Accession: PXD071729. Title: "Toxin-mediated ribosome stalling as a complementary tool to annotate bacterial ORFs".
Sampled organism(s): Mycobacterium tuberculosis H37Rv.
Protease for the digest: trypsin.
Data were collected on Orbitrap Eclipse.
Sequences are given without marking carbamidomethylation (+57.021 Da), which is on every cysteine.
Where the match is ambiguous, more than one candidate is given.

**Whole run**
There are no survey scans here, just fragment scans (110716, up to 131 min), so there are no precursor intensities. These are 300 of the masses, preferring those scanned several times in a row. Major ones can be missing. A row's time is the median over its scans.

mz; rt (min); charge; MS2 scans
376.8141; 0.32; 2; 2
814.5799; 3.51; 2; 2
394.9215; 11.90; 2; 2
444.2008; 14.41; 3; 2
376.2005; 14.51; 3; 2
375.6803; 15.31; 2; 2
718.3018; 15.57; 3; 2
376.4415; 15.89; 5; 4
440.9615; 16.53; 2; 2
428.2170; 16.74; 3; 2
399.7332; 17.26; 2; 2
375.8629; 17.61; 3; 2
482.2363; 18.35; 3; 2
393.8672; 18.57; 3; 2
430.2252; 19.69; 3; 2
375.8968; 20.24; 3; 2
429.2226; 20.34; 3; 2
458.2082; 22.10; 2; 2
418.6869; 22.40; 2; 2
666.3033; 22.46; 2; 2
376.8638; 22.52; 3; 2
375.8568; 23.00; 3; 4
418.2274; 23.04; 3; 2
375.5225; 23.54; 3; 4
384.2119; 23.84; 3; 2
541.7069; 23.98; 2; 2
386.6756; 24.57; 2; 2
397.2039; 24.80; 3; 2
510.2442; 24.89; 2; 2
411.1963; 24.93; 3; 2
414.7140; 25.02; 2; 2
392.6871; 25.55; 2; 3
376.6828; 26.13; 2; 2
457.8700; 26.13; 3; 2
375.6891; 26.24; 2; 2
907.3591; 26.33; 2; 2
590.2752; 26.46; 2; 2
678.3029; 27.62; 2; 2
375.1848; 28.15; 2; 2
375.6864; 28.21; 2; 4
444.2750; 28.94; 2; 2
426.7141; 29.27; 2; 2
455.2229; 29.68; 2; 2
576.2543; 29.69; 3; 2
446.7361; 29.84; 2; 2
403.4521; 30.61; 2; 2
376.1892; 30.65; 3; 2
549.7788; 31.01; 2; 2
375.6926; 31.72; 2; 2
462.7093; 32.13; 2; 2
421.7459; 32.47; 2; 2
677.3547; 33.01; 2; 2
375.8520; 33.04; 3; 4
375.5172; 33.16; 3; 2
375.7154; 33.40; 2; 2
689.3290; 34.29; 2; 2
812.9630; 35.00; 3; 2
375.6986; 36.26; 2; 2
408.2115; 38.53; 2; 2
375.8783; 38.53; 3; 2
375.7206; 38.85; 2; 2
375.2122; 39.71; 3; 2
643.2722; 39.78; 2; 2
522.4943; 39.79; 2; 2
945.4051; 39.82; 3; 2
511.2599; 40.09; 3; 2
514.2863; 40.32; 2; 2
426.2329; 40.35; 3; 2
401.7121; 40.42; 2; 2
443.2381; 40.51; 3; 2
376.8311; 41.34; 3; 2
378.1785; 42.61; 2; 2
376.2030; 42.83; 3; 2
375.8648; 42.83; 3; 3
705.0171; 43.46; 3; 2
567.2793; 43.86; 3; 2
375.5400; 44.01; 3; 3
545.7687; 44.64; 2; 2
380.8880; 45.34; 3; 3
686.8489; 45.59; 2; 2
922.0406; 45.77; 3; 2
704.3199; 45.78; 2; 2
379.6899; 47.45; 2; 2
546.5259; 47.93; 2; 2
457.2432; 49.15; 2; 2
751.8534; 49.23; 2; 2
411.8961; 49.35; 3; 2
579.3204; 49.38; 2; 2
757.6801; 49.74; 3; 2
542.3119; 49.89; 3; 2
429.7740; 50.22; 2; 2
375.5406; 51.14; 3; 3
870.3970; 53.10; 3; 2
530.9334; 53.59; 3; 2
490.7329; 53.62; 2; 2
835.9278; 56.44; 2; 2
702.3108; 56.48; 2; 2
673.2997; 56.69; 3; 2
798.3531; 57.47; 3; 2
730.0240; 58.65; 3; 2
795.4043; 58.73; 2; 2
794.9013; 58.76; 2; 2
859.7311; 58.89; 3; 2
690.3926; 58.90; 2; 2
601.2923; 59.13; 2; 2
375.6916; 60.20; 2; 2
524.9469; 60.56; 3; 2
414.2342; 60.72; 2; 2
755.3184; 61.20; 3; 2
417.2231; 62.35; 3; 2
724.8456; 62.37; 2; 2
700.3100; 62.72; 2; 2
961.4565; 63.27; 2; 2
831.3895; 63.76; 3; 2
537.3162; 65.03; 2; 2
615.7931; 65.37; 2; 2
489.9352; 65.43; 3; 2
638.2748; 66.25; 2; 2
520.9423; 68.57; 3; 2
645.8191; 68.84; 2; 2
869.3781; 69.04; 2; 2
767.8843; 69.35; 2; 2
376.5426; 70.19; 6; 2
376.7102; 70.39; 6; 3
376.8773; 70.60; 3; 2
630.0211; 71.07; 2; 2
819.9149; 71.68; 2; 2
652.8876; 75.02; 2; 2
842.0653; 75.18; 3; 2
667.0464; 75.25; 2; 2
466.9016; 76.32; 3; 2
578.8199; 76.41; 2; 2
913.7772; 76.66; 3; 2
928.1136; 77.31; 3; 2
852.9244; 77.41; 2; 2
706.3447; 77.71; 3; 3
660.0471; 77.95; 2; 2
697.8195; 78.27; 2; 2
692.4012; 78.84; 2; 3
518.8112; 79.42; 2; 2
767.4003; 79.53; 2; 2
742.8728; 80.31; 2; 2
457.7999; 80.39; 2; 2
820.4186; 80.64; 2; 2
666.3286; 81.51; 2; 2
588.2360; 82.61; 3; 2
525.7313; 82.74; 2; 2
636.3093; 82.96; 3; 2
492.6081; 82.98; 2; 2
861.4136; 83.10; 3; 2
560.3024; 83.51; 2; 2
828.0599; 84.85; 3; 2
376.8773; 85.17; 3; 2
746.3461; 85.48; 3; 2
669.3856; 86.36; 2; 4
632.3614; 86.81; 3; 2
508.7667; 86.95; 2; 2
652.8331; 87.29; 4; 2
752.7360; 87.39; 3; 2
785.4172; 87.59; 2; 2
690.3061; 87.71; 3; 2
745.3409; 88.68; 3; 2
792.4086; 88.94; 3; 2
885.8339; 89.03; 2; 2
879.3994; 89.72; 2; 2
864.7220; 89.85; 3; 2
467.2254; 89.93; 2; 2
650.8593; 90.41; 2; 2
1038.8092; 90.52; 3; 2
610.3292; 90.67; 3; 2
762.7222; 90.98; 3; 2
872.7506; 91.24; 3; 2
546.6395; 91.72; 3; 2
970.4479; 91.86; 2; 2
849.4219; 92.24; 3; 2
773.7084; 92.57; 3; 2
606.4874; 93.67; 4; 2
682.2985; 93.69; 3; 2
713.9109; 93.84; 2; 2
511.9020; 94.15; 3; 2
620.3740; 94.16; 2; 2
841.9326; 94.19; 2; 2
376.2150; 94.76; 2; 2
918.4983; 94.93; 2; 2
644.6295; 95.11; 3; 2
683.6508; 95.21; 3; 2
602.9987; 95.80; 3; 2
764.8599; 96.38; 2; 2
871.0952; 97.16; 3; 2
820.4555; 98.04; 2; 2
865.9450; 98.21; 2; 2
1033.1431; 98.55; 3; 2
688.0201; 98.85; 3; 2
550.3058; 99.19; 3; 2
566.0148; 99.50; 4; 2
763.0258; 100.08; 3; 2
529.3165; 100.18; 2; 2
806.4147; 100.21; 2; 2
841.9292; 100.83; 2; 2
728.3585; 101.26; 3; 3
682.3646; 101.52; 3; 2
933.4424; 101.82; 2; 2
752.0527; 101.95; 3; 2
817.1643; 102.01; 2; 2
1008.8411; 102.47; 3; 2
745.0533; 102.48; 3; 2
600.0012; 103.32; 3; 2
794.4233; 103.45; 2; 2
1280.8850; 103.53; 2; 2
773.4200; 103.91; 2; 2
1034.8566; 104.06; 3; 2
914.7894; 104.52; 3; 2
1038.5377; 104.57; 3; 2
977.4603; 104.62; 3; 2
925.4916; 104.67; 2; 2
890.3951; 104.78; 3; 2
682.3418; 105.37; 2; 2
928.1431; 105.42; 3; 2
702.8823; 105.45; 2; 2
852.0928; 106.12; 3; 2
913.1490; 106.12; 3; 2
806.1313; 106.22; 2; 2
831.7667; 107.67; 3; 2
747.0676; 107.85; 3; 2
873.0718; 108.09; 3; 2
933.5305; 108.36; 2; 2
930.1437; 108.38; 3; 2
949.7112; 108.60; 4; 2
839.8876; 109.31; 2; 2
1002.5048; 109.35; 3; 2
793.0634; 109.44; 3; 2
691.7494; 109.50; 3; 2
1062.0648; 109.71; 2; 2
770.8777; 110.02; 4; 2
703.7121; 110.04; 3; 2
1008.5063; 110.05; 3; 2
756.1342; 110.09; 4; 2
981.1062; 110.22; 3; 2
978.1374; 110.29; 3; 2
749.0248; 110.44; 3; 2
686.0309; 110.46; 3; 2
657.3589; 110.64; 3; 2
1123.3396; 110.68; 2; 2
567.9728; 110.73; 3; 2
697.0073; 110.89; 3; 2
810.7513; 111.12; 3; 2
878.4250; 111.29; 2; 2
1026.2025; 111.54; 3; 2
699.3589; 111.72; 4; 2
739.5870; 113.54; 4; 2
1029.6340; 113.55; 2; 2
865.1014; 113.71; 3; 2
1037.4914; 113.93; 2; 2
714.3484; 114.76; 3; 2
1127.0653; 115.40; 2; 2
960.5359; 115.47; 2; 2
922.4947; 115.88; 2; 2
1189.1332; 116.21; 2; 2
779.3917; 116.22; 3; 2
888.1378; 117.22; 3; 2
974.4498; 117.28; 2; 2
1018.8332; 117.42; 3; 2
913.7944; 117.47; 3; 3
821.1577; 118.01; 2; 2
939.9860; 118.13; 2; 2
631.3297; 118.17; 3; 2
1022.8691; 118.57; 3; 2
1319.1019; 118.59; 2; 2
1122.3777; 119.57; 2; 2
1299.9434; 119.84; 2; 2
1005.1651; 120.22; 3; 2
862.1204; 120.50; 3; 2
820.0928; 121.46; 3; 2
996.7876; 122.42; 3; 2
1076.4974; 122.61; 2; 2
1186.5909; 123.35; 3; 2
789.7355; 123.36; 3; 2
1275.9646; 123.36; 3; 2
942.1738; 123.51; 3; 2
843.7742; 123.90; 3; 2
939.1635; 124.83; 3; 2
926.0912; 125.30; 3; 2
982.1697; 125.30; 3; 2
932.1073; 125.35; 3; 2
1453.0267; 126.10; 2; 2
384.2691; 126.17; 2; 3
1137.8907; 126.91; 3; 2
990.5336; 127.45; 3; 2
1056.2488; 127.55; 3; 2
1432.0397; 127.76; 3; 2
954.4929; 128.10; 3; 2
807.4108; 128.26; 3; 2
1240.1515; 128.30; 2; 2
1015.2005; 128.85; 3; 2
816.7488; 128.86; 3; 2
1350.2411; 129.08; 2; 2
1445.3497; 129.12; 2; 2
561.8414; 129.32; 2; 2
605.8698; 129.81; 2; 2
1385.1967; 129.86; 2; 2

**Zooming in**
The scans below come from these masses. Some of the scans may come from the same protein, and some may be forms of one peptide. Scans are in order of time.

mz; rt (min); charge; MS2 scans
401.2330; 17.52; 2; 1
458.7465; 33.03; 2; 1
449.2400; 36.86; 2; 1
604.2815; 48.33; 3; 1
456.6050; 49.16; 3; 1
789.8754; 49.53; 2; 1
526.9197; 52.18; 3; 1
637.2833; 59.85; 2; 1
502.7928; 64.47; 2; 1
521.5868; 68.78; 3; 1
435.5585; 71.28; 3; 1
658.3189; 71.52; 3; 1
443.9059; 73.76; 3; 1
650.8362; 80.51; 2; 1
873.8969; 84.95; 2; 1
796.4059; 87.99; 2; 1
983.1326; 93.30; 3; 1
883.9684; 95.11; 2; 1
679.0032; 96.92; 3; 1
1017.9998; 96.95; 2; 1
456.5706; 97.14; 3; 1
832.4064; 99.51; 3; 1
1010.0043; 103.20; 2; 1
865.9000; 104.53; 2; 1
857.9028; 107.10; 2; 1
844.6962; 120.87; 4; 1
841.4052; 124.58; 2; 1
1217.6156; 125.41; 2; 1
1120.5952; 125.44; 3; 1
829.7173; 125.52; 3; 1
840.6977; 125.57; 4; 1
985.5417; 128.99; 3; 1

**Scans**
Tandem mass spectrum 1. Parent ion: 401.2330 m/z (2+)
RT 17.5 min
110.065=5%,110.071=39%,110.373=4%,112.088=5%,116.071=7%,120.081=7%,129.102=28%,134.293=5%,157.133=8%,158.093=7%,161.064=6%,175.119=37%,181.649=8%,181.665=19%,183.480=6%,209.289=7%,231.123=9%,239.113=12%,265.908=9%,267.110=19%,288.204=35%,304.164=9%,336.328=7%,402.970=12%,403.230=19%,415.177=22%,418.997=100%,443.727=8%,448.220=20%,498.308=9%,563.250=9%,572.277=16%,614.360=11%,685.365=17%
Labelled peaks: -
Best hit: no confident match

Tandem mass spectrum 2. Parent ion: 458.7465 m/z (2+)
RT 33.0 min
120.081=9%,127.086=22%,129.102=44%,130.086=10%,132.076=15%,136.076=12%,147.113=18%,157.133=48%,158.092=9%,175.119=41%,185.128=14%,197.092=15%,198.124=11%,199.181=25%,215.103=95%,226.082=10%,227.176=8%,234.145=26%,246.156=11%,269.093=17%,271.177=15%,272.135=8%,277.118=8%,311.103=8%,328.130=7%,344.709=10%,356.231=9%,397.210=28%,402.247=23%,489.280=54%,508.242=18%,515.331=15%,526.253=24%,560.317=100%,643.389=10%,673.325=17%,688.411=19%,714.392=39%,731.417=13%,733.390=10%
Labelled peaks:
- 175.119: y1
- 246.156: y2
- 402.247: y4
- 515.331: y5
- 643.389: y6
- 158.092: y1-NH3
Best hit: SGEQLGVAR
P(correct): 90%
From: Probable PhiRv1 integrase (Rv1586c, O06604)

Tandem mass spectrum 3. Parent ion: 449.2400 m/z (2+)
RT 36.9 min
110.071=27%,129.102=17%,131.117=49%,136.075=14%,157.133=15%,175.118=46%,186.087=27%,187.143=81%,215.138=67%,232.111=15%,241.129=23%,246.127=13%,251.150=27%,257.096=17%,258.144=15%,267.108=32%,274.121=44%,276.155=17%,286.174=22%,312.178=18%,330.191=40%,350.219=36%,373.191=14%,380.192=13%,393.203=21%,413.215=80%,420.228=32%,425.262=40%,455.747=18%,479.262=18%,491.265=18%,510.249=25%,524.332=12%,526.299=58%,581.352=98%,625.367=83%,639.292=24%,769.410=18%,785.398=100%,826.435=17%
Labelled peaks:
- 175.118: y1
- 312.178: y2
- 425.262: y3
- 524.332: y4
- 581.352: y5
- 769.410: y7
- 826.435: y8
- 186.087: b3
- 350.219: internal VLH
- 110.071: imm(H)
Best hit: AGGMGVLHR
P(correct): 99%
From: Inosine-5'-monophosphate dehydrogenase (guaB, P9WKI7)
Likely co-fragmented peptide: LCVLHEK [z=2] - b2 274.121, y2 276.155, b3 373.191, y3 413.215, y4 526.299, y5 625.367, y6 785.398

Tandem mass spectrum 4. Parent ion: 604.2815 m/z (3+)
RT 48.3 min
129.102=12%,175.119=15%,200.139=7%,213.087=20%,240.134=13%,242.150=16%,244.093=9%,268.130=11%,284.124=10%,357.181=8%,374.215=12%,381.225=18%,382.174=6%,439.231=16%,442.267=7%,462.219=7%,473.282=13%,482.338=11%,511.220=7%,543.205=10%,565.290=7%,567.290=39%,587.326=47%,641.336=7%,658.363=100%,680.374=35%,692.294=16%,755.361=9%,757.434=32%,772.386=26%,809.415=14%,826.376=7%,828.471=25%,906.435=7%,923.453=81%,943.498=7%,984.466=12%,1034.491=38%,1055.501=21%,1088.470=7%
Labelled peaks:
- 381.225: y3
- 826.376: y8
- 462.219: y9²⁺
- 692.294: b7
- 129.102: y1-H2O
Best hit: M[+15.9949]GGLTTDPVPTGGDDPHK
P(correct): 60%
From: Inosine-5'-monophosphate dehydrogenase (guaB, P9WKI7), if the peptide is right
Likely co-fragmented peptide: AKIESENPDAVANVQAR [z=3] - y1 175.119, b2 200.139, y3 374.215, b4 442.267, y4 473.282, y5 587.326, y6 658.363, y7 757.434, b7 772.386, y8 828.471, y9 943.498, b9 984.466, b10 1055.501

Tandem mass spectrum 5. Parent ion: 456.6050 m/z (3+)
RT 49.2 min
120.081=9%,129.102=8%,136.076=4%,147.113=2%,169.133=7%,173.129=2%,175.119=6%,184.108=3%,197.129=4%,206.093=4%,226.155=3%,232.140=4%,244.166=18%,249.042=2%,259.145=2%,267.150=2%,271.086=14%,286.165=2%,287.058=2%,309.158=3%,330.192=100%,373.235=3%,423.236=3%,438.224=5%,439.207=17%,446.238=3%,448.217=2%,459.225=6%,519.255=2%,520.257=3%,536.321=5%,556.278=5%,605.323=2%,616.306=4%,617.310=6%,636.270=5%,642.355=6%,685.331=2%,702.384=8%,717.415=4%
Labelled peaks:
- 175.119: y1
- 232.140: y2
- 446.238: y4
- 642.355: y6
Best hit: NKIEKLPVVDGR
P(correct): 90%
From: Inosine-5'-monophosphate dehydrogenase (guaB, P9WKI7)

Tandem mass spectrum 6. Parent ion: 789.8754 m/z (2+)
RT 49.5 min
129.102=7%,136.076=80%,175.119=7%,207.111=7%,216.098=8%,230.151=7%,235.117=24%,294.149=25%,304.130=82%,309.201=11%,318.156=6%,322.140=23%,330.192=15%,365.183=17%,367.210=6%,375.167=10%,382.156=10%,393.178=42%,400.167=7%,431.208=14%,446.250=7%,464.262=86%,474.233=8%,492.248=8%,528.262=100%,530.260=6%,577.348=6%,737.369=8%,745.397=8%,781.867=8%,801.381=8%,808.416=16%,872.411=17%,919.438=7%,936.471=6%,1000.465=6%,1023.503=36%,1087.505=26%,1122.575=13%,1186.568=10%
Labelled peaks:
- 294.149: y2
- 431.208: y3
- 528.262: y4
- 801.381: y6
- 872.411: y7
- 1000.465: y8
- 1087.505: y9
- 1186.568: y10
- 322.140: b3
- 393.178: b4
- 492.248: b5
- 129.102: y1-H2O
- 230.151: y2-CH4SO
- 367.210: y3-CH4SO
- 464.262: y4-CH4SO
- 577.348: y5-CH4SO
- 808.416: y7-CH4SO
- 936.471: y8-CH4SO
- 1023.503: y9-CH4SO
- 1122.575: y10-CH4SO
- 304.130: b3-H2O
- 375.167: b4-H2O
- 474.233: b5-H2O
- 365.183: a4
- 216.098: internal SQ
- 382.156: internal PHM[+15.9949]
- 136.076: imm(Y)
Best hit: GTYAVSQACIPHM[+15.9949]K
P(correct): 99%
From: Possible iron-regulated short-chain dehydrogenase/reductase (Rv3224, O05842)

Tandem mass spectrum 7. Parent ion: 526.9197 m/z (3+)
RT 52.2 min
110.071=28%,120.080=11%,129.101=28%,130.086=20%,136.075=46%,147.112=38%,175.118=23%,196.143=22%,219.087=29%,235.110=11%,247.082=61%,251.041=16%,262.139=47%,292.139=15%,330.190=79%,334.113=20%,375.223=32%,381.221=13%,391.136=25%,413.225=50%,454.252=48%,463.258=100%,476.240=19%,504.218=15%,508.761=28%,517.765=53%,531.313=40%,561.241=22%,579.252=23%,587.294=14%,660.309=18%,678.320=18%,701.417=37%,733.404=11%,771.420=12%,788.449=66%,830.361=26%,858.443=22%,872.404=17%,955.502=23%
Labelled peaks:
- 147.112: y1
- 872.404: y7
- 129.101: y1-H2O
- 130.086: y1-NH3
- 110.071: imm(H)
- 136.075: imm(Y)
Best hit: GTYAVSQACIPHM[+15.9949]K
P(correct): 60%
From: Possible iron-regulated short-chain dehydrogenase/reductase (Rv3224, O05842), if the peptide is right

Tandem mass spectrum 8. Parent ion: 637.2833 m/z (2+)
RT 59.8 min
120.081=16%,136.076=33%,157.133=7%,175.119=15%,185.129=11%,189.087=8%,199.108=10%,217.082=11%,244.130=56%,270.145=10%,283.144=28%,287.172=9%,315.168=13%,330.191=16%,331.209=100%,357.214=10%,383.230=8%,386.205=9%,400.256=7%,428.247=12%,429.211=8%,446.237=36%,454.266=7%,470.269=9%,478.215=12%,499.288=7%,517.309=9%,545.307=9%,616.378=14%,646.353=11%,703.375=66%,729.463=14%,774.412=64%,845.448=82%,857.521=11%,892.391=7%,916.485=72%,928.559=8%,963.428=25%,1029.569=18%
Labelled peaks:
- 478.215: y4
- 892.391: y8
- 963.428: y9
- 244.130: y2-H2O
- 283.144: a2
- 120.081: imm(F)
- 136.076: imm(Y)
Best hit: YFADDALSEDK
P(correct): 90%
From: Inosine-5'-monophosphate dehydrogenase (guaB, P9WKI7)

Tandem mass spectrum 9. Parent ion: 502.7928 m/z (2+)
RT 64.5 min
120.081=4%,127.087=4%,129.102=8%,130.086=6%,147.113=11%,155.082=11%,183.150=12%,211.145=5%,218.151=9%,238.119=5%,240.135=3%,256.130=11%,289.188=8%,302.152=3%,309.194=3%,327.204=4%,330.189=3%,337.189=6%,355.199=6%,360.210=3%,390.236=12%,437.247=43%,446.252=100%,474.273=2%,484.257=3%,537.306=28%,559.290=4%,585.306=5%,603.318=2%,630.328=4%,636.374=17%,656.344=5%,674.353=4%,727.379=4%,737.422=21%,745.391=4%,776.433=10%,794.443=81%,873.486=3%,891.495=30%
Labelled peaks:
- 147.113: y1
- 218.151: y2
- 289.188: y3
- 390.236: y4
- 537.306: y5
- 636.374: y6
- 737.422: y7
- 794.443: y8
- 891.495: y9
- 446.252: y9²⁺
- 211.145: b2
- 129.102: y1-H2O
- 130.086: y1-NH3
- 360.210: y7-H2O²⁺
- 776.433: y8-H2O
- 873.486: y9-H2O
- 437.247: y9-H2O²⁺
- 183.150: a2
- 127.087: internal PG-CO
- 155.082: internal PG
- 238.119: internal PGT-H2O
- 256.130: internal PGT
- 355.199: internal PGTV
- 603.318: internal PGTVFT
- 120.081: imm(F)
Best hit: LPGTVFTAAK
P(correct): 99%
From: Possible iron-regulated short-chain dehydrogenase/reductase (Rv3224, O05842)

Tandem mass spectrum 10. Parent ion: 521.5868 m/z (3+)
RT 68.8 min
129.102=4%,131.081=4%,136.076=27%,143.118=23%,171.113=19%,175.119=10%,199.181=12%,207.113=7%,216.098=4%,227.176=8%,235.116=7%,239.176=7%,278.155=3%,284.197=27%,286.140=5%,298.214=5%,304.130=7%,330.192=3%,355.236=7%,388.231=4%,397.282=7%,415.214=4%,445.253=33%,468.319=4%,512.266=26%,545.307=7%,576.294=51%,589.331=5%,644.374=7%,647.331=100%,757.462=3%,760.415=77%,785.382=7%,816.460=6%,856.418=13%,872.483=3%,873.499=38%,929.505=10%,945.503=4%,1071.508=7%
Against scan 6, this peptide measures about 16.00 Da lighter. Shifted by that mass: that scan's y2 to 278.155, y3 to 415.214, y4 to 512.266, y6 to 785.382, y7 to 856.418.
Labelled peaks:
- 278.155: y2
- 415.214: y3
- 512.266: y4
- 785.382: y6
- 856.418: y7
- 1071.508: y9
- 129.102: y1-H2O
- 304.130: b3-H2O
- 131.081: a2
- 136.076: imm(Y)
Best hit: GTYAVSQACIPHMK
P(correct): 90%
From: Possible iron-regulated short-chain dehydrogenase/reductase (Rv3224, O05842)
Likely co-fragmented peptide: AVILAMGAAAR [z=2] - b2 171.113, y1 175.119, b3 284.197, y4 388.231, b4 397.282, y5 445.253, b5 468.319, y6 576.294, y7 647.331, y8 760.415, y9 873.499

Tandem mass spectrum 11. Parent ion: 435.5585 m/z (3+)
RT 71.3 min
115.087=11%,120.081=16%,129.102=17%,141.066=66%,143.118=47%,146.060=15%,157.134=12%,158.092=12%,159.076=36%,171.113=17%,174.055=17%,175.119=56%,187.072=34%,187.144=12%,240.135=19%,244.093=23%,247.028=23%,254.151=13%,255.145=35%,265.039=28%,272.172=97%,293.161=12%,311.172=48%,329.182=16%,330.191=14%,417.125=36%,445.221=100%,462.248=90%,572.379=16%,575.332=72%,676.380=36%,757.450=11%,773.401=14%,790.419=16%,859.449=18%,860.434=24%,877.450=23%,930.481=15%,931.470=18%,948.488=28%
Labelled peaks:
- 175.119: y1
- 272.172: y2
- 462.248: y3
- 575.332: y4
- 676.380: y5
- 790.419: y6
- 877.450: y7
- 948.488: y8
- 187.072: b2
- 244.093: b3
- 158.092: y1-NH3
- 255.145: y2-NH3
- 445.221: y3-NH3
- 773.401: y6-NH3
- 859.449: y7-H2O
- 860.434: y7-NH3
- 930.481: y8-H2O
- 931.470: y8-NH3
- 159.076: a2
- 143.118: internal GI-CO
- 171.113: internal GI
- 311.172: internal NTL-H2O
- 329.182: internal NTL
Best hit: ADGIASNTLW[+3.9949]PR
P(correct): 90%
From: Possible iron-regulated short-chain dehydrogenase/reductase (Rv3224, O05842)

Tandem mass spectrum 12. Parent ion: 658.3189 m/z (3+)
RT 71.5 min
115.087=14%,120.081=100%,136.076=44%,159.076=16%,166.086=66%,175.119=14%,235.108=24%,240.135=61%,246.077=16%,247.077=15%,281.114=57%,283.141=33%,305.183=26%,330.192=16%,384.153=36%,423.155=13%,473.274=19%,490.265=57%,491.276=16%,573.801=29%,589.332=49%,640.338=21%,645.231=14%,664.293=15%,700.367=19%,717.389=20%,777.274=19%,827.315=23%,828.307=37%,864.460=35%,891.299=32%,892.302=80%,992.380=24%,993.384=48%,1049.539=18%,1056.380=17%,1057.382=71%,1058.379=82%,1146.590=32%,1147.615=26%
Labelled peaks:
- 305.183: y3
- 490.265: y5
- 589.332: y6
- 717.389: y7
- 864.460: y8
- 1049.539: y10
- 1146.590: y11
- 573.801: y11²⁺
- 664.293: b7
- 700.367: y7-NH3
- 115.087: a2
- 283.141: internal PGQ
- 423.155: internal DSGY
- 120.081: imm(F)
- 136.076: imm(Y)
Best hit: AAVDSGYYPGQFQVGQTGK
P(correct): 90%
From: Electron transfer flavoprotein subunit alpha (etfA, P9WNG9)

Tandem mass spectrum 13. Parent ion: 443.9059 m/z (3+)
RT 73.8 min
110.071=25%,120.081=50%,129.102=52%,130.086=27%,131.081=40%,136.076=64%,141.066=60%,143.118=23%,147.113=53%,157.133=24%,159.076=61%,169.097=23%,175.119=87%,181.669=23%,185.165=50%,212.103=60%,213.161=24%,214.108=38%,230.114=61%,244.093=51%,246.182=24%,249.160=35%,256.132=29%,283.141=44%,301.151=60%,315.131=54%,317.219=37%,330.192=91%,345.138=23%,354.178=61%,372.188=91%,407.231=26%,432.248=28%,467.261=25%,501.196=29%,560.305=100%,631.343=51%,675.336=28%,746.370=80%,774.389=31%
Labelled peaks:
- 147.113: y1
- 246.182: y2
- 317.219: y3
- 432.248: y4
- 560.305: y6
- 631.343: y7
- 746.370: y8
- 159.076: b2
- 230.114: b3
- 301.151: b4
- 372.188: b5
- 129.102: y1-H2O
- 130.086: y1-NH3
- 141.066: b2-H2O
- 212.103: b3-H2O
- 283.141: b4-H2O
- 354.178: b5-H2O
- 467.261: b6-H2O
- 131.081: a2
- 185.165: internal LV-CO
- 213.161: internal LV
- 244.093: internal DAG
- 315.131: internal DAGA
Best hit: SAAAALVDAGADAVK
P(correct): 99%
From: Inosine-5'-monophosphate dehydrogenase (guaB, P9WKI7)

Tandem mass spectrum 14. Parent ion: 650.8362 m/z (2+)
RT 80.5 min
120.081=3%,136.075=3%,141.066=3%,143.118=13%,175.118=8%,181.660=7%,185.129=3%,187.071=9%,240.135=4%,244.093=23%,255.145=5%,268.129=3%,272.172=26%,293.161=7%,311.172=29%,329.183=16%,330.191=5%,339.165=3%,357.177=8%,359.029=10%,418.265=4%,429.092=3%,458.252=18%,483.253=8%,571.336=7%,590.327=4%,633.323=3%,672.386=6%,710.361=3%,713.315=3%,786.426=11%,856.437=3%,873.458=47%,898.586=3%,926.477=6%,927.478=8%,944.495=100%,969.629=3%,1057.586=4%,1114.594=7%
Against scan 11, this peptide measures about 4.00 Da lighter. Recurring here: that scan's b2, b3, y1 and y2. Moved by the same mass: that scan's y3 to 458.252, y4 to 571.336, y5 to 672.386, y6 to 786.426, y7 to 873.458.
Labelled peaks:
- 175.118: y1
- 272.172: y2
- 458.252: y3
- 571.336: y4
- 672.386: y5
- 786.426: y6
- 873.458: y7
- 944.495: y8
- 1057.586: y9
- 1114.594: y10
- 187.071: b2
- 244.093: b3
- 357.177: b4
- 255.145: y2-NH3
- 856.437: y7-NH3
- 926.477: y8-H2O
- 927.478: y8-NH3
- 339.165: b4-H2O
- 713.315: b8-NH3
- 329.183: a4
- 185.129: internal IA
Best hit: ADGIASNTLWPR
P(correct): 99%
From: Possible iron-regulated short-chain dehydrogenase/reductase (Rv3224, O05842)

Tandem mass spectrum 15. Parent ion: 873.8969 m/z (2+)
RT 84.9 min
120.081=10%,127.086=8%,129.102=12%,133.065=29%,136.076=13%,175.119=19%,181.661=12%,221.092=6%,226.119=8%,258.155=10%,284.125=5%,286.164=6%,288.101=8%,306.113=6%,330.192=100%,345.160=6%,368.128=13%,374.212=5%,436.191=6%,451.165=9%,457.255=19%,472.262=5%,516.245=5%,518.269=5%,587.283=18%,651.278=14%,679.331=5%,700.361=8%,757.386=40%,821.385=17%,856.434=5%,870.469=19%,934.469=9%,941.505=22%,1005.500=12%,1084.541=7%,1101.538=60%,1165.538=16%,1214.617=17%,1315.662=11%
Labelled peaks:
- 175.119: y1
- 651.278: y5
- 821.385: y7
- 934.469: y8
- 1005.500: y9
- 1165.538: y10
- 221.092: b2
- 368.128: b3
- 258.155: y2-CH4SO
- 516.245: y4-CH4SO
- 587.283: y5-CH4SO
- 700.361: y6-CH4SO
- 757.386: y7-CH4SO
- 870.469: y8-CH4SO
- 941.505: y9-CH4SO
- 1101.538: y10-CH4SO
- 1214.617: y11-CH4SO
- 1315.662: y12-CH4SO
- 451.165: b4-H2O
- 288.101: internal GM[+15.9949]T-H2O
- 306.113: internal GM[+15.9949]T
- 345.160: internal LCA
- 136.076: imm(Y)
Best hit: YGM[+15.9949]TLCALGIAEEM[+15.9949]R
P(correct): 99%
From: Possible iron-regulated short-chain dehydrogenase/reductase (Rv3224, O05842)

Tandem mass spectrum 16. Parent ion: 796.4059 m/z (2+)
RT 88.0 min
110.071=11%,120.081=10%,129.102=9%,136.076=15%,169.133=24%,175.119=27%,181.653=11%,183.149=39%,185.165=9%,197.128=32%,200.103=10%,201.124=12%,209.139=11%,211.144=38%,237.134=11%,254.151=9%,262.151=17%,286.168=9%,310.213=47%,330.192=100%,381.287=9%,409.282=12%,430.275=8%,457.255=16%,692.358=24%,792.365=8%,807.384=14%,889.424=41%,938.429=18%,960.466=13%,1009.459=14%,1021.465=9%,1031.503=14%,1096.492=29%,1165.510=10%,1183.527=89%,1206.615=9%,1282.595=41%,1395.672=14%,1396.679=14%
Labelled peaks:
- 175.119: y1
- 262.151: y2
- 692.358: y6
- 807.384: y7
- 938.429: y8
- 1009.459: y9
- 1096.492: y10
- 1183.527: y11
- 1282.595: y12
- 1395.672: y13
- 197.128: b2
- 310.213: b3
- 409.282: b4
- 1165.510: y11-H2O
- 169.133: a2
- 381.287: a4
- 183.149: internal PL-CO
- 201.124: internal TV
- 211.144: internal PL
- 1396.679: y13 M+1
Best hit: VPLVSSAMDTVTESR
P(correct): 99%
From: Inosine-5'-monophosphate dehydrogenase (guaB, P9WKI7)

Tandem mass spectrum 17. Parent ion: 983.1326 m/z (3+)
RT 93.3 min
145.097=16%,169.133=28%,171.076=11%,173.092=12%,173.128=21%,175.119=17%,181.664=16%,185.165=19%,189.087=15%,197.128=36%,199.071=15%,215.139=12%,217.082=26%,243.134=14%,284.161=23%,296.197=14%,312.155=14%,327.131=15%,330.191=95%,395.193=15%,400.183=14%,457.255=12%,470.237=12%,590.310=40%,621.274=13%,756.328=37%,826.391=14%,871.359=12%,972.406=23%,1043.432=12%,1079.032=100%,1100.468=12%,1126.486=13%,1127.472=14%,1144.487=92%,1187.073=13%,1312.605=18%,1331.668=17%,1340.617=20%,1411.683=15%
Labelled peaks:
- 175.119: y1
- 590.310: y5
- 1331.668: y12
- 1079.032: y19²⁺
- 1187.073: y21²⁺
- 217.082: b2
- 199.071: b2-H2O
- 327.131: b4-H2O
- 189.087: a2
- 312.155: internal DPV
Best hit: SEAGMVTDPVTCRPDNTLAQVDALCAR
P(correct): 60%
From: Inosine-5'-monophosphate dehydrogenase (guaB, P9WKI7), if the peptide is right

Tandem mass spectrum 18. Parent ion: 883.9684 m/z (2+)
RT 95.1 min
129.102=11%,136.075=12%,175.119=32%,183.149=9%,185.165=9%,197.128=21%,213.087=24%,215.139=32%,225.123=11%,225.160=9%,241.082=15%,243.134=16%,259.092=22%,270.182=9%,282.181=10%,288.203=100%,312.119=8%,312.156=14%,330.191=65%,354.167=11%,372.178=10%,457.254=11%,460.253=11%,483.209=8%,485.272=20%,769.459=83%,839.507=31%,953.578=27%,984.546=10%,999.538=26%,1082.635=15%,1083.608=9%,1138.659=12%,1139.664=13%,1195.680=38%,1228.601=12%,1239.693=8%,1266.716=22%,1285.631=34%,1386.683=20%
Labelled peaks:
- 175.119: y1
- 288.203: y2
- 460.253: y4
- 769.459: y7
- 953.578: y9
- 1138.659: y11
- 1195.680: y12
- 1266.716: y13
- 243.134: b2
- 372.178: b3
- 225.123: b2-H2O
- 354.167: b3-H2O
- 483.209: b4-H2O
- 215.139: a2
- 241.082: internal EE-H2O
- 259.092: internal EE
- 270.182: internal IVG
- 282.181: internal ALP
- 1139.664: y11 M+1
Best hit: ELEEAGGQALPIVGDIR
P(correct): 99%
From: Possible iron-regulated short-chain dehydrogenase/reductase (Rv3224, O05842)

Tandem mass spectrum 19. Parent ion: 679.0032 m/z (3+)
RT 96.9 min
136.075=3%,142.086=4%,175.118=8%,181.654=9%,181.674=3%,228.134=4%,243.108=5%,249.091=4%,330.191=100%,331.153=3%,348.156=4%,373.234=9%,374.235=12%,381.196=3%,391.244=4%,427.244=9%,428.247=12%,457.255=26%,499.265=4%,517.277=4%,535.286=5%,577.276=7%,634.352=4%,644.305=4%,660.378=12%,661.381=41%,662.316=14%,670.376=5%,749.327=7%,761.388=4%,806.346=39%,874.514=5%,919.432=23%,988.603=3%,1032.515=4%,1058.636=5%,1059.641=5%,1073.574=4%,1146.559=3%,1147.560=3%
Labelled peaks:
- 175.118: y1
- 577.276: y5
- 749.327: y7
- 806.346: y8
- 919.432: y9
- 1032.515: y10
- 1146.559: y11
- 249.091: b2
- 348.156: b3
- 662.316: b7
- 761.388: b8
- 644.305: b7-H2O
- 228.134: internal LGG
- 1147.560: y11 M+1
Best hit: TM[+15.9949]VATAAVQNLLGGDEAMAR
P(correct): 99%
From: Possible iron-regulated short-chain dehydrogenase/reductase (Rv3224, O05842)

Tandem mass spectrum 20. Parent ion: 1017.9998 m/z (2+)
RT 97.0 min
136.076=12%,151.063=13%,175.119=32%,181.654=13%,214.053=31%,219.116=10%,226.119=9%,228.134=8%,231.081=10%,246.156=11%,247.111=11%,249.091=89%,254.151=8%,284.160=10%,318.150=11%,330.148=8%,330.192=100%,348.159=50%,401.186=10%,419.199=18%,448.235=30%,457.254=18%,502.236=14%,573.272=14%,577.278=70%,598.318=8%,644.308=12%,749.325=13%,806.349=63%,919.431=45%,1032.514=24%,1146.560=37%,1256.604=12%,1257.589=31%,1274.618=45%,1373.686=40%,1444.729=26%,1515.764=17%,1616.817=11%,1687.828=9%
The same neutral mass as scan 19, in a different charge state and at about the same time. Recurring here: scan 19's b3, y1, y5, y7, y8, y9, y10 and y11.
Labelled peaks:
- 175.119: y1
- 246.156: y2
- 448.235: y4
- 577.278: y5
- 749.325: y7
- 806.349: y8
- 919.431: y9
- 1032.514: y10
- 1146.560: y11
- 1274.618: y12
- 1373.686: y13
- 1444.729: y14
- 1515.764: y15
- 1616.817: y16
- 249.091: b2
- 348.159: b3
- 419.199: b4
- 1256.604: y12-H2O
- 1257.589: y12-NH3
- 231.081: b2-H2O
- 284.160: b3-CH4SO
- 330.148: b3-H2O
- 401.186: b4-H2O
- 502.236: b5-H2O
- 573.272: b6-H2O
- 598.318: b7-CH4SO
- 644.308: b7-H2O
- 219.116: internal M[+15.9949]V-CO
- 228.134: internal VQ
- 247.111: internal M[+15.9949]V
- 318.150: internal M[+15.9949]VA
Best hit: TM[+15.9949]VATAAVQNLLGGDEAMAR
P(correct): 99%
From: Possible iron-regulated short-chain dehydrogenase/reductase (Rv3224, O05842)

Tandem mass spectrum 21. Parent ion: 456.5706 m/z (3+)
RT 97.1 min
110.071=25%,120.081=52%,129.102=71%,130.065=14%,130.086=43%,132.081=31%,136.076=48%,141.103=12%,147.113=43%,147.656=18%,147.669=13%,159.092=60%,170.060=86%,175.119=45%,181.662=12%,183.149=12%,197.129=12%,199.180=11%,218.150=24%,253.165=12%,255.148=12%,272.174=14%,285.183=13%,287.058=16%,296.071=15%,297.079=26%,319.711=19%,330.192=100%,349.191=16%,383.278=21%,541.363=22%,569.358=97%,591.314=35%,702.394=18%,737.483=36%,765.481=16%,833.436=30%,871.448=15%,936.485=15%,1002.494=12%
Labelled peaks:
- 147.113: y1
- 218.150: y2
- 349.191: y3
- 591.314: y10²⁺
- 129.102: y1-H2O
- 130.086: y1-NH3
- 871.448: b7-NH3
- 1002.494: b8-NH3
- 272.174: a2
- 136.076: imm(Y)
- 159.092: imm(W)
Best hit: WLRPTAYMMAK
P(correct): 90%
From: Possible iron-regulated short-chain dehydrogenase/reductase (Rv3224, O05842)

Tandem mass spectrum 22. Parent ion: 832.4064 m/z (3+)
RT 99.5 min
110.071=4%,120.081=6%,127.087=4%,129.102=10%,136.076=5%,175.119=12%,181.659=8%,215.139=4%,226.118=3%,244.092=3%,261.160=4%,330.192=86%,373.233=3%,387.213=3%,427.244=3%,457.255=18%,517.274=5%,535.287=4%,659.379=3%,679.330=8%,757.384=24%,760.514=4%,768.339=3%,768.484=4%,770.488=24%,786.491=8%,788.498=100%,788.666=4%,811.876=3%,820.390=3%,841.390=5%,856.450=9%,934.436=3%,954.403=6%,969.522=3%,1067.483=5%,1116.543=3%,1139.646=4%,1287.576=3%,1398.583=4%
Labelled peaks:
- 175.119: y1
- 757.384: y7
- 856.450: y8
- 969.522: y9
- 768.339: b6
- 954.403: b8
- 1067.483: b9
- 1398.583: b12
- 820.390: b14²⁺
- 811.876: b14-NH3²⁺
- 120.081: imm(F)
- 136.076: imm(Y)
Best hit: DRYFADDALSEDKLVPEGIEGR
P(correct): 90%
From: Inosine-5'-monophosphate dehydrogenase (guaB, P9WKI7)

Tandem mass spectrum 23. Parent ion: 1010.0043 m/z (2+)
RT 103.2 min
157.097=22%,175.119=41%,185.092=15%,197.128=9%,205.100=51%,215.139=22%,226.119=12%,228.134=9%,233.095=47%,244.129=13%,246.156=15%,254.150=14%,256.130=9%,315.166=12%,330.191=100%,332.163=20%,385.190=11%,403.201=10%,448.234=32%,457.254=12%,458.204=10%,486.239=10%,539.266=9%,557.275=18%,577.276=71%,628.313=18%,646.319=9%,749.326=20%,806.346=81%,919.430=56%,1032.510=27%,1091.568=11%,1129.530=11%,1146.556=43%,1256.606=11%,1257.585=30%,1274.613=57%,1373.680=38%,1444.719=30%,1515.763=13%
Compared with scan 20, this peptide measures about 15.99 Da lighter. The peaks in common include scan 20's y8, y9, y10, y11, y12, y13, y14 and y15. Shifted by that mass: scan 20's b2 to 233.095, b3 to 332.163, b4 to 403.201.
Labelled peaks:
- 175.119: y1
- 246.156: y2
- 448.234: y4
- 577.276: y5
- 749.326: y7
- 806.346: y8
- 919.430: y9
- 1032.510: y10
- 1146.556: y11
- 1274.613: y12
- 1373.680: y13
- 1444.719: y14
- 1515.763: y15
- 233.095: b2
- 332.163: b3
- 403.201: b4
- 646.319: b7
- 1129.530: y11-NH3
- 1256.606: y12-H2O
- 1257.585: y12-NH3
- 385.190: b4-H2O
- 486.239: b5-H2O
- 557.275: b6-H2O
- 628.313: b7-H2O
- 205.100: a2
- 226.119: internal ATA-H2O
- 228.134: internal VQ
- 244.129: internal ATA
- 315.166: internal ATAA
Best hit: TMVATAAVQNLLGGDEAMAR
P(correct): 99%
From: Possible iron-regulated short-chain dehydrogenase/reductase (Rv3224, O05842)

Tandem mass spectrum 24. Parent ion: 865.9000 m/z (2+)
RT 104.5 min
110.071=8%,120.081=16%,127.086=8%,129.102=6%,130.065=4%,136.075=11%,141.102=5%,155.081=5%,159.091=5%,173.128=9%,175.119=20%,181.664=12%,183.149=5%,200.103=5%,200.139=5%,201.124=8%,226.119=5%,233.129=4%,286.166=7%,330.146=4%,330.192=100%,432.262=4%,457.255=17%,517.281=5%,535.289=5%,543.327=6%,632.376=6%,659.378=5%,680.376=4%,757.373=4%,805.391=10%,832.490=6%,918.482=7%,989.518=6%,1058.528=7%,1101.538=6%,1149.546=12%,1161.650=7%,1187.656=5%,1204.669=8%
Compared with scan 15, this peptide measures about 15.99 Da lighter. Recurring here: scan 15's y1. Shifted by that mass: that scan's y7 to 805.391, y8 to 918.482, y9 to 989.518, y10 to 1149.546.
Labelled peaks:
- 175.119: y1
- 805.391: y7
- 918.482: y8
- 989.518: y9
- 1149.546: y10
- 136.075: imm(Y)
Best hit: YGM[+15.9949]TLCALGIAEEMR
P(correct): 90%
From: Possible iron-regulated short-chain dehydrogenase/reductase (Rv3224, O05842)

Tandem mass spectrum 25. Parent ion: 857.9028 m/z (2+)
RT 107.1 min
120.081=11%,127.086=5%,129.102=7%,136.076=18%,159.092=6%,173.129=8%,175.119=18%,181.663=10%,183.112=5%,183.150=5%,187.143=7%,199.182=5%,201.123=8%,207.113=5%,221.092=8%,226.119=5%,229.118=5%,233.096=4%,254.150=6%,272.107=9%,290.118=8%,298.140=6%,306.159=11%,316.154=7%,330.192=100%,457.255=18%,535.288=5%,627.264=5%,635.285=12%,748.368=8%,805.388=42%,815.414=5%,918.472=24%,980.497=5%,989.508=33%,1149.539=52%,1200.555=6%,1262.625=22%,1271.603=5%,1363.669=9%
Compared with scan 24, this peptide measures about 15.99 Da lighter. The peaks in common include that scan's y1, y7, y8, y9 and y10.
Labelled peaks:
- 175.119: y1
- 306.159: y2
- 635.285: y5
- 748.368: y6
- 805.388: y7
- 918.472: y8
- 989.508: y9
- 1149.539: y10
- 1262.625: y11
- 1363.669: y12
- 221.092: b2
- 233.096: internal MT
- 272.107: internal GMT-H2O
- 290.118: internal GMT
- 136.076: imm(Y)
Best hit: YGMTLCALGIAEEMR
P(correct): 99%
From: Possible iron-regulated short-chain dehydrogenase/reductase (Rv3224, O05842)

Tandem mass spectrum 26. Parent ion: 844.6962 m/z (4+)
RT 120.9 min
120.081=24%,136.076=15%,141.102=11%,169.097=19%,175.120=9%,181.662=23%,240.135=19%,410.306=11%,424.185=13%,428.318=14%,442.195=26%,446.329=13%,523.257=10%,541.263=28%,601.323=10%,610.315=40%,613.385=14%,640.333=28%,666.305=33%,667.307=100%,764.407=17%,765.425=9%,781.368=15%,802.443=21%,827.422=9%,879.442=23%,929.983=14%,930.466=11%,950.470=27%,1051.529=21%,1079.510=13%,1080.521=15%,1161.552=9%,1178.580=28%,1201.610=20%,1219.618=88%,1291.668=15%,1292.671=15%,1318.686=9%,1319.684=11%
Labelled peaks:
- 764.407: y7
- 879.442: y8
- 950.470: y9
- 1051.529: y10
- 1219.618: y12
- 610.315: y12²⁺
- 1318.686: y13
- 929.983: y19²⁺
- 1079.510: b10
- 1178.580: b11
- 1291.668: b12
- 1201.610: y12-H2O
- 240.135: internal PAA
- 442.195: internal PAASD
- 541.263: internal PAASDV
- 120.081: imm(F)
- 1080.521: b10 M+1
- 1292.671: b12 M+1
- 1319.684: y13 M+1
Best hit: VAM[+15.9949]LGLTFDDVLLLPAASDVVPATADTSSQLTK
P(correct): 90%
From: Inosine-5'-monophosphate dehydrogenase (guaB, P9WKI7)

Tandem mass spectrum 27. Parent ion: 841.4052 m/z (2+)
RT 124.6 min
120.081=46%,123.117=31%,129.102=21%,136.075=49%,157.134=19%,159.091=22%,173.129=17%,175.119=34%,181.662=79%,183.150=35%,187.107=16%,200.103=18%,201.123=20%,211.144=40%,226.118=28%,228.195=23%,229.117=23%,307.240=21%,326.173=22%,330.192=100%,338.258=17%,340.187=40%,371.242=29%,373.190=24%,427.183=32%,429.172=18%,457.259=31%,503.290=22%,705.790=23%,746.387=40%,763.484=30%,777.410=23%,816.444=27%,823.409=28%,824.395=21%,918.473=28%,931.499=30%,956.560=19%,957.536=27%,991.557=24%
Labelled peaks: -
Best hit: not identified

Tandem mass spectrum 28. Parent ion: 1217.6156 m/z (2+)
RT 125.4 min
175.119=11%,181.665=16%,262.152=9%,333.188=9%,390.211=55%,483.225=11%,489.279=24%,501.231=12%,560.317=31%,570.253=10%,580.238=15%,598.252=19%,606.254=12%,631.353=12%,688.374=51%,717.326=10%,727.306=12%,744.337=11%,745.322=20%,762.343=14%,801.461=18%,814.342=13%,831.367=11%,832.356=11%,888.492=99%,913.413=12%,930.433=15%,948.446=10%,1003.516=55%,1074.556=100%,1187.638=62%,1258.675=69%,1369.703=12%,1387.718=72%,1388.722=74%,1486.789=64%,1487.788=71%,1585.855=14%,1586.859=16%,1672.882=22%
Labelled peaks:
- 175.119: y1
- 262.152: y2
- 333.188: y3
- 390.211: y4
- 489.279: y5
- 560.317: y6
- 631.353: y7
- 688.374: y8
- 801.461: y9
- 888.492: y10
- 1003.516: y11
- 1074.556: y12
- 1187.638: y13
- 1258.675: y14
- 1387.718: y15
- 1486.789: y16
- 1585.855: y17
- 1672.882: y18
- 501.231: b6
- 762.343: b8
- 948.446: b10
- 1369.703: y15-H2O
- 483.225: b6-H2O
- 598.252: b7-NH3
- 744.337: b8-H2O
- 745.322: b8-NH3
- 831.367: b9-H2O
- 832.356: b9-NH3
- 930.433: b10-H2O
- 1388.722: y15 M+1
- 1487.788: y16 M+1
- 1586.859: y17 M+1
Best hit: GVGSAENFSVVEALADSLGAAVGASR
P(correct): 99%
From: Electron transfer flavoprotein subunit alpha (etfA, P9WNG9)

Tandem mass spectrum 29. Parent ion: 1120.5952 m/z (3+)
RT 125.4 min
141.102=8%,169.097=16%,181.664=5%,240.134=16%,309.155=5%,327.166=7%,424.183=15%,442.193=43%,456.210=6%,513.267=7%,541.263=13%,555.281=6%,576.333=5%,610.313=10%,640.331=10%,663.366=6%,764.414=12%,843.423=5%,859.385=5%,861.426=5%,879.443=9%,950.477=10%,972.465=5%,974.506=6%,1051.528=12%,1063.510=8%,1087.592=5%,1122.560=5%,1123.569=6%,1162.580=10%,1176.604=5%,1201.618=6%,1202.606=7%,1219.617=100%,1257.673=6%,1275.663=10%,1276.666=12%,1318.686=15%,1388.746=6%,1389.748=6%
Against scan 26, the neutral mass is about 15.99 Da lighter. Recurring here: scan 26's y7, y8, y9, y10, y12, y12²⁺ and y13. Moved by the same mass: that scan's b10 to 1063.510, b11 to 1162.580, b12 to 1275.663.
Labelled peaks:
- 576.333: y5
- 663.366: y6
- 764.414: y7
- 879.443: y8
- 950.477: y9
- 1051.528: y10
- 1122.560: y11
- 1219.617: y12
- 610.313: y12²⁺
- 1318.686: y13
- 1063.510: b10
- 1162.580: b11
- 1275.663: b12
- 1388.746: b13
- 861.426: y8-H2O
- 141.102: internal PA-CO
- 169.097: internal PA
- 240.134: internal PAA
- 327.166: internal PAAS
- 442.193: internal PAASD
- 456.210: internal PATAD
- 541.263: internal PAASDV
- 1123.569: y11 M+1
- 1276.666: b12 M+1
- 1389.748: b13 M+1
Best hit: VAMLGLTFDDVLLLPAASDVVPATADTSSQLTK
P(correct): 90%
From: Inosine-5'-monophosphate dehydrogenase (guaB, P9WKI7)

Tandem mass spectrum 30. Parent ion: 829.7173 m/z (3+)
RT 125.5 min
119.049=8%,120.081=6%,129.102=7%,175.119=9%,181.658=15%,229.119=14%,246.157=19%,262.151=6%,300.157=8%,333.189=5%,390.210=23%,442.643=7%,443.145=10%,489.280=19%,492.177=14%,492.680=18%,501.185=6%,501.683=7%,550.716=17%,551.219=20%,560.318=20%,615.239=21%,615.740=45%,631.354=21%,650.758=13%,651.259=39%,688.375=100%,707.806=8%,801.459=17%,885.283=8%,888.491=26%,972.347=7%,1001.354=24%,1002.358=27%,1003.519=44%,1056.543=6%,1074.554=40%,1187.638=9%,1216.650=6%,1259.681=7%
Against scan 28, the neutral mass is about 52.91 Da heavier. Shared peaks include that scan's y6, y7, y8, y9, y10, y11, y12 and y13. Moved by the same mass: that scan's b10 to 1001.354.
Labelled peaks:
- 175.119: y1
- 262.151: y2
- 333.189: y3
- 390.210: y4
- 489.280: y5
- 560.318: y6
- 631.354: y7
- 688.375: y8
- 801.459: y9
- 888.491: y10
- 1003.519: y11
- 1074.554: y12
- 1187.638: y13
- 1001.354: b10
- 1056.543: y12-H2O
- 129.102: a2
- 229.119: internal VE
- 300.157: internal VEA
- 120.081: imm(F)
- 1002.358: b10 M+1
Best hit: GVGSAENFSVVEALADSLGAAVGASR, carrying an iron(III) ion in place of three protons (+52.911 Da) at an undetermined site
P(correct): 90%
From: Electron transfer flavoprotein subunit alpha (etfA, P9WNG9)

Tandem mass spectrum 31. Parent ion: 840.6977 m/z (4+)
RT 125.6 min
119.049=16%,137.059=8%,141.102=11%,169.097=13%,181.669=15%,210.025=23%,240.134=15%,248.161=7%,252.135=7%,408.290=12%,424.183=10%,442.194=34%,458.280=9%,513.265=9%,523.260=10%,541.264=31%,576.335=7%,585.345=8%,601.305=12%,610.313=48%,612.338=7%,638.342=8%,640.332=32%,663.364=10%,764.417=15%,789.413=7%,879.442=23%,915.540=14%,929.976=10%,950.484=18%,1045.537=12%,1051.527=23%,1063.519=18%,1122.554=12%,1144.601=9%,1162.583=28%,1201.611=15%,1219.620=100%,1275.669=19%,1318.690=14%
Same neutral mass as scan 29, at another charge and at about the same time. The peaks in common include that scan's y6, y7, y8, y9, y10, y12, y12²⁺ and y13.
Labelled peaks:
- 248.161: y2
- 576.335: y5
- 663.364: y6
- 764.417: y7
- 879.442: y8
- 950.484: y9
- 1051.527: y10
- 1219.620: y12
- 610.313: y12²⁺
- 1318.690: y13
- 929.976: y19²⁺
- 585.345: b6
- 1063.519: b10
- 1162.583: b11
- 1275.669: b12
- 1201.611: y12-H2O
- 601.305: y12-H2O²⁺
- 141.102: internal PA-CO
- 169.097: internal PA
- 240.134: internal PAA
- 442.194: internal PAASD
- 541.264: internal PAASDV
Best hit: VAMLGLTFDDVLLLPAASDVVPATADTSSQLTK
P(correct): 90%
From: Inosine-5'-monophosphate dehydrogenase (guaB, P9WKI7)

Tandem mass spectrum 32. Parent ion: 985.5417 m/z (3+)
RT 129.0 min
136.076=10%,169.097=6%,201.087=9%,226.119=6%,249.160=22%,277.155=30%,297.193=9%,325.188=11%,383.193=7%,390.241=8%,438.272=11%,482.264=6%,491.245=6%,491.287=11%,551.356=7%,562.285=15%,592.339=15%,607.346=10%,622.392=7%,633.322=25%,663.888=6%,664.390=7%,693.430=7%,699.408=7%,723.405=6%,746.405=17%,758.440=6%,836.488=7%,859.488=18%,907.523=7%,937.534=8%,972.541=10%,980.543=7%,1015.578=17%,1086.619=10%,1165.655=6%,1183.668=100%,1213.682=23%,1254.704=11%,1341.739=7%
Labelled peaks:
- 491.245: y5
- 562.285: y6
- 633.322: y7
- 746.405: y8
- 859.488: y9
- 1015.578: y11
- 1086.619: y12
- 1183.668: y13
- 592.339: y13²⁺
- 1254.704: y14
- 1341.739: y15
- 277.155: b2
- 390.241: b3
- 491.287: b4
- 758.440: b7
- 972.541: b9
- 1213.682: b12
- 1165.655: y13-H2O
- 249.160: a2
- 169.097: internal PA
- 201.087: internal AE
- 226.119: internal PAG
- 325.188: internal PAGV
- 383.193: internal PAVD
- 438.272: internal PAGVL
- 482.264: internal PAVDV
- 551.356: internal PAGVLI
- 136.076: imm(Y)
Best hit: YLITPAVDVLAGLAESSAPAGVLIAATADGK
P(correct): 99%
From: Electron transfer flavoprotein subunit alpha (etfA, P9WNG9)

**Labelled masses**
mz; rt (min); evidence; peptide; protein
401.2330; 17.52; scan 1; unassigned; -
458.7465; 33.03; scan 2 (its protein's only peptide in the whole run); SGEQLGVAR; Probable PhiRv1 integrase (O06604) (rests on one peptide)
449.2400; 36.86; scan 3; AGGMGVLHR; guaB
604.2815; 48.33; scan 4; M[+15.9949]GGLTTDPVPTGGDDPHK (uncertain); guaB, if the peptide is right
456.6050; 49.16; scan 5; NKIEKLPVVDGR; guaB
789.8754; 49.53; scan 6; GTYAVSQACIPHM[+15.9949]K; Possible iron-regulated short-chain dehydrogenase/reductase (O05842)
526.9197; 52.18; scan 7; GTYAVSQACIPHM[+15.9949]K (uncertain); Possible iron-regulated short-chain dehydrogenase/reductase (O05842), if the peptide is right
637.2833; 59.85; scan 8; YFADDALSEDK; guaB
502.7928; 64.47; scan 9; LPGTVFTAAK; Possible iron-regulated short-chain dehydrogenase/reductase (O05842)
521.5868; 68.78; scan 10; GTYAVSQACIPHMK; Possible iron-regulated short-chain dehydrogenase/reductase (O05842)
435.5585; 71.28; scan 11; ADGIASNTLW[+3.9949]PR; Possible iron-regulated short-chain dehydrogenase/reductase (O05842)
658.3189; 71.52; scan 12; AAVDSGYYPGQFQVGQTGK; etfA
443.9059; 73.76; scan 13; SAAAALVDAGADAVK; guaB
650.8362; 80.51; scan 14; ADGIASNTLWPR; Possible iron-regulated short-chain dehydrogenase/reductase (O05842)
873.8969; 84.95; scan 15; YGM[+15.9949]TLCALGIAEEM[+15.9949]R; Possible iron-regulated short-chain dehydrogenase/reductase (O05842)
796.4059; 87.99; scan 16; VPLVSSAMDTVTESR; guaB
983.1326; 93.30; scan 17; SEAGMVTDPVTCRPDNTLAQVDALCAR (uncertain); guaB, if the peptide is right
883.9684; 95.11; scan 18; ELEEAGGQALPIVGDIR; Possible iron-regulated short-chain dehydrogenase/reductase (O05842)
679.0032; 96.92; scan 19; TM[+15.9949]VATAAVQNLLGGDEAMAR; Possible iron-regulated short-chain dehydrogenase/reductase (O05842)
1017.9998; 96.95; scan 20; TM[+15.9949]VATAAVQNLLGGDEAMAR; Possible iron-regulated short-chain dehydrogenase/reductase (O05842)
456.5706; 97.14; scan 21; WLRPTAYMMAK; Possible iron-regulated short-chain dehydrogenase/reductase (O05842)
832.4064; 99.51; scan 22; DRYFADDALSEDKLVPEGIEGR; guaB
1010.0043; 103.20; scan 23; TMVATAAVQNLLGGDEAMAR; Possible iron-regulated short-chain dehydrogenase/reductase (O05842)
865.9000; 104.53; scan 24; YGM[+15.9949]TLCALGIAEEMR; Possible iron-regulated short-chain dehydrogenase/reductase (O05842)
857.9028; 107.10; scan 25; YGMTLCALGIAEEMR; Possible iron-regulated short-chain dehydrogenase/reductase (O05842)
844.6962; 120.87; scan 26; VAM[+15.9949]LGLTFDDVLLLPAASDVVPATADTSSQLTK; guaB
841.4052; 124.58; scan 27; unassigned; -
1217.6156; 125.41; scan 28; GVGSAENFSVVEALADSLGAAVGASR; etfA
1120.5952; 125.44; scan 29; VAMLGLTFDDVLLLPAASDVVPATADTSSQLTK; guaB
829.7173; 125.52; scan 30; GVGSAENFSVVEALADSLGAAVGASR with an iron(III) ion in place of three protons (+52.911 Da) (unlocalised); etfA
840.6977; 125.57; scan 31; VAMLGLTFDDVLLLPAASDVVPATADTSSQLTK; guaB
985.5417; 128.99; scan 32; YLITPAVDVLAGLAESSAPAGVLIAATADGK; etfA

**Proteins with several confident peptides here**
- Scans 3, 5, 8, 13, 16, 22, 26, 29 and 31: 7 peptides of Inosine-5'-monophosphate dehydrogenase (guaB, P9WKI7). These scans cover residues 40-72, 78-92, 100-108, 213-224, 318-332 and 442-463 of its 529 residues. Scans 4 and 17 may belong here too.
- Scans 6, 9, 10, 11, 14, 15, 18, 19, 20, 21, 23, 24 and 25: 7 peptides of Possible iron-regulated short-chain dehydrogenase/reductase (Rv3224, O05842). These scans cover residues 45-71, 123-136 and 156-213 of its 282 residues. Scan 7 may belong here too.
- Scans 12, 28, 30 and 32: 3 peptides of Electron transfer flavoprotein subunit alpha (etfA, P9WNG9). These scans cover residues 69-99 and 207-251 of its 318 residues.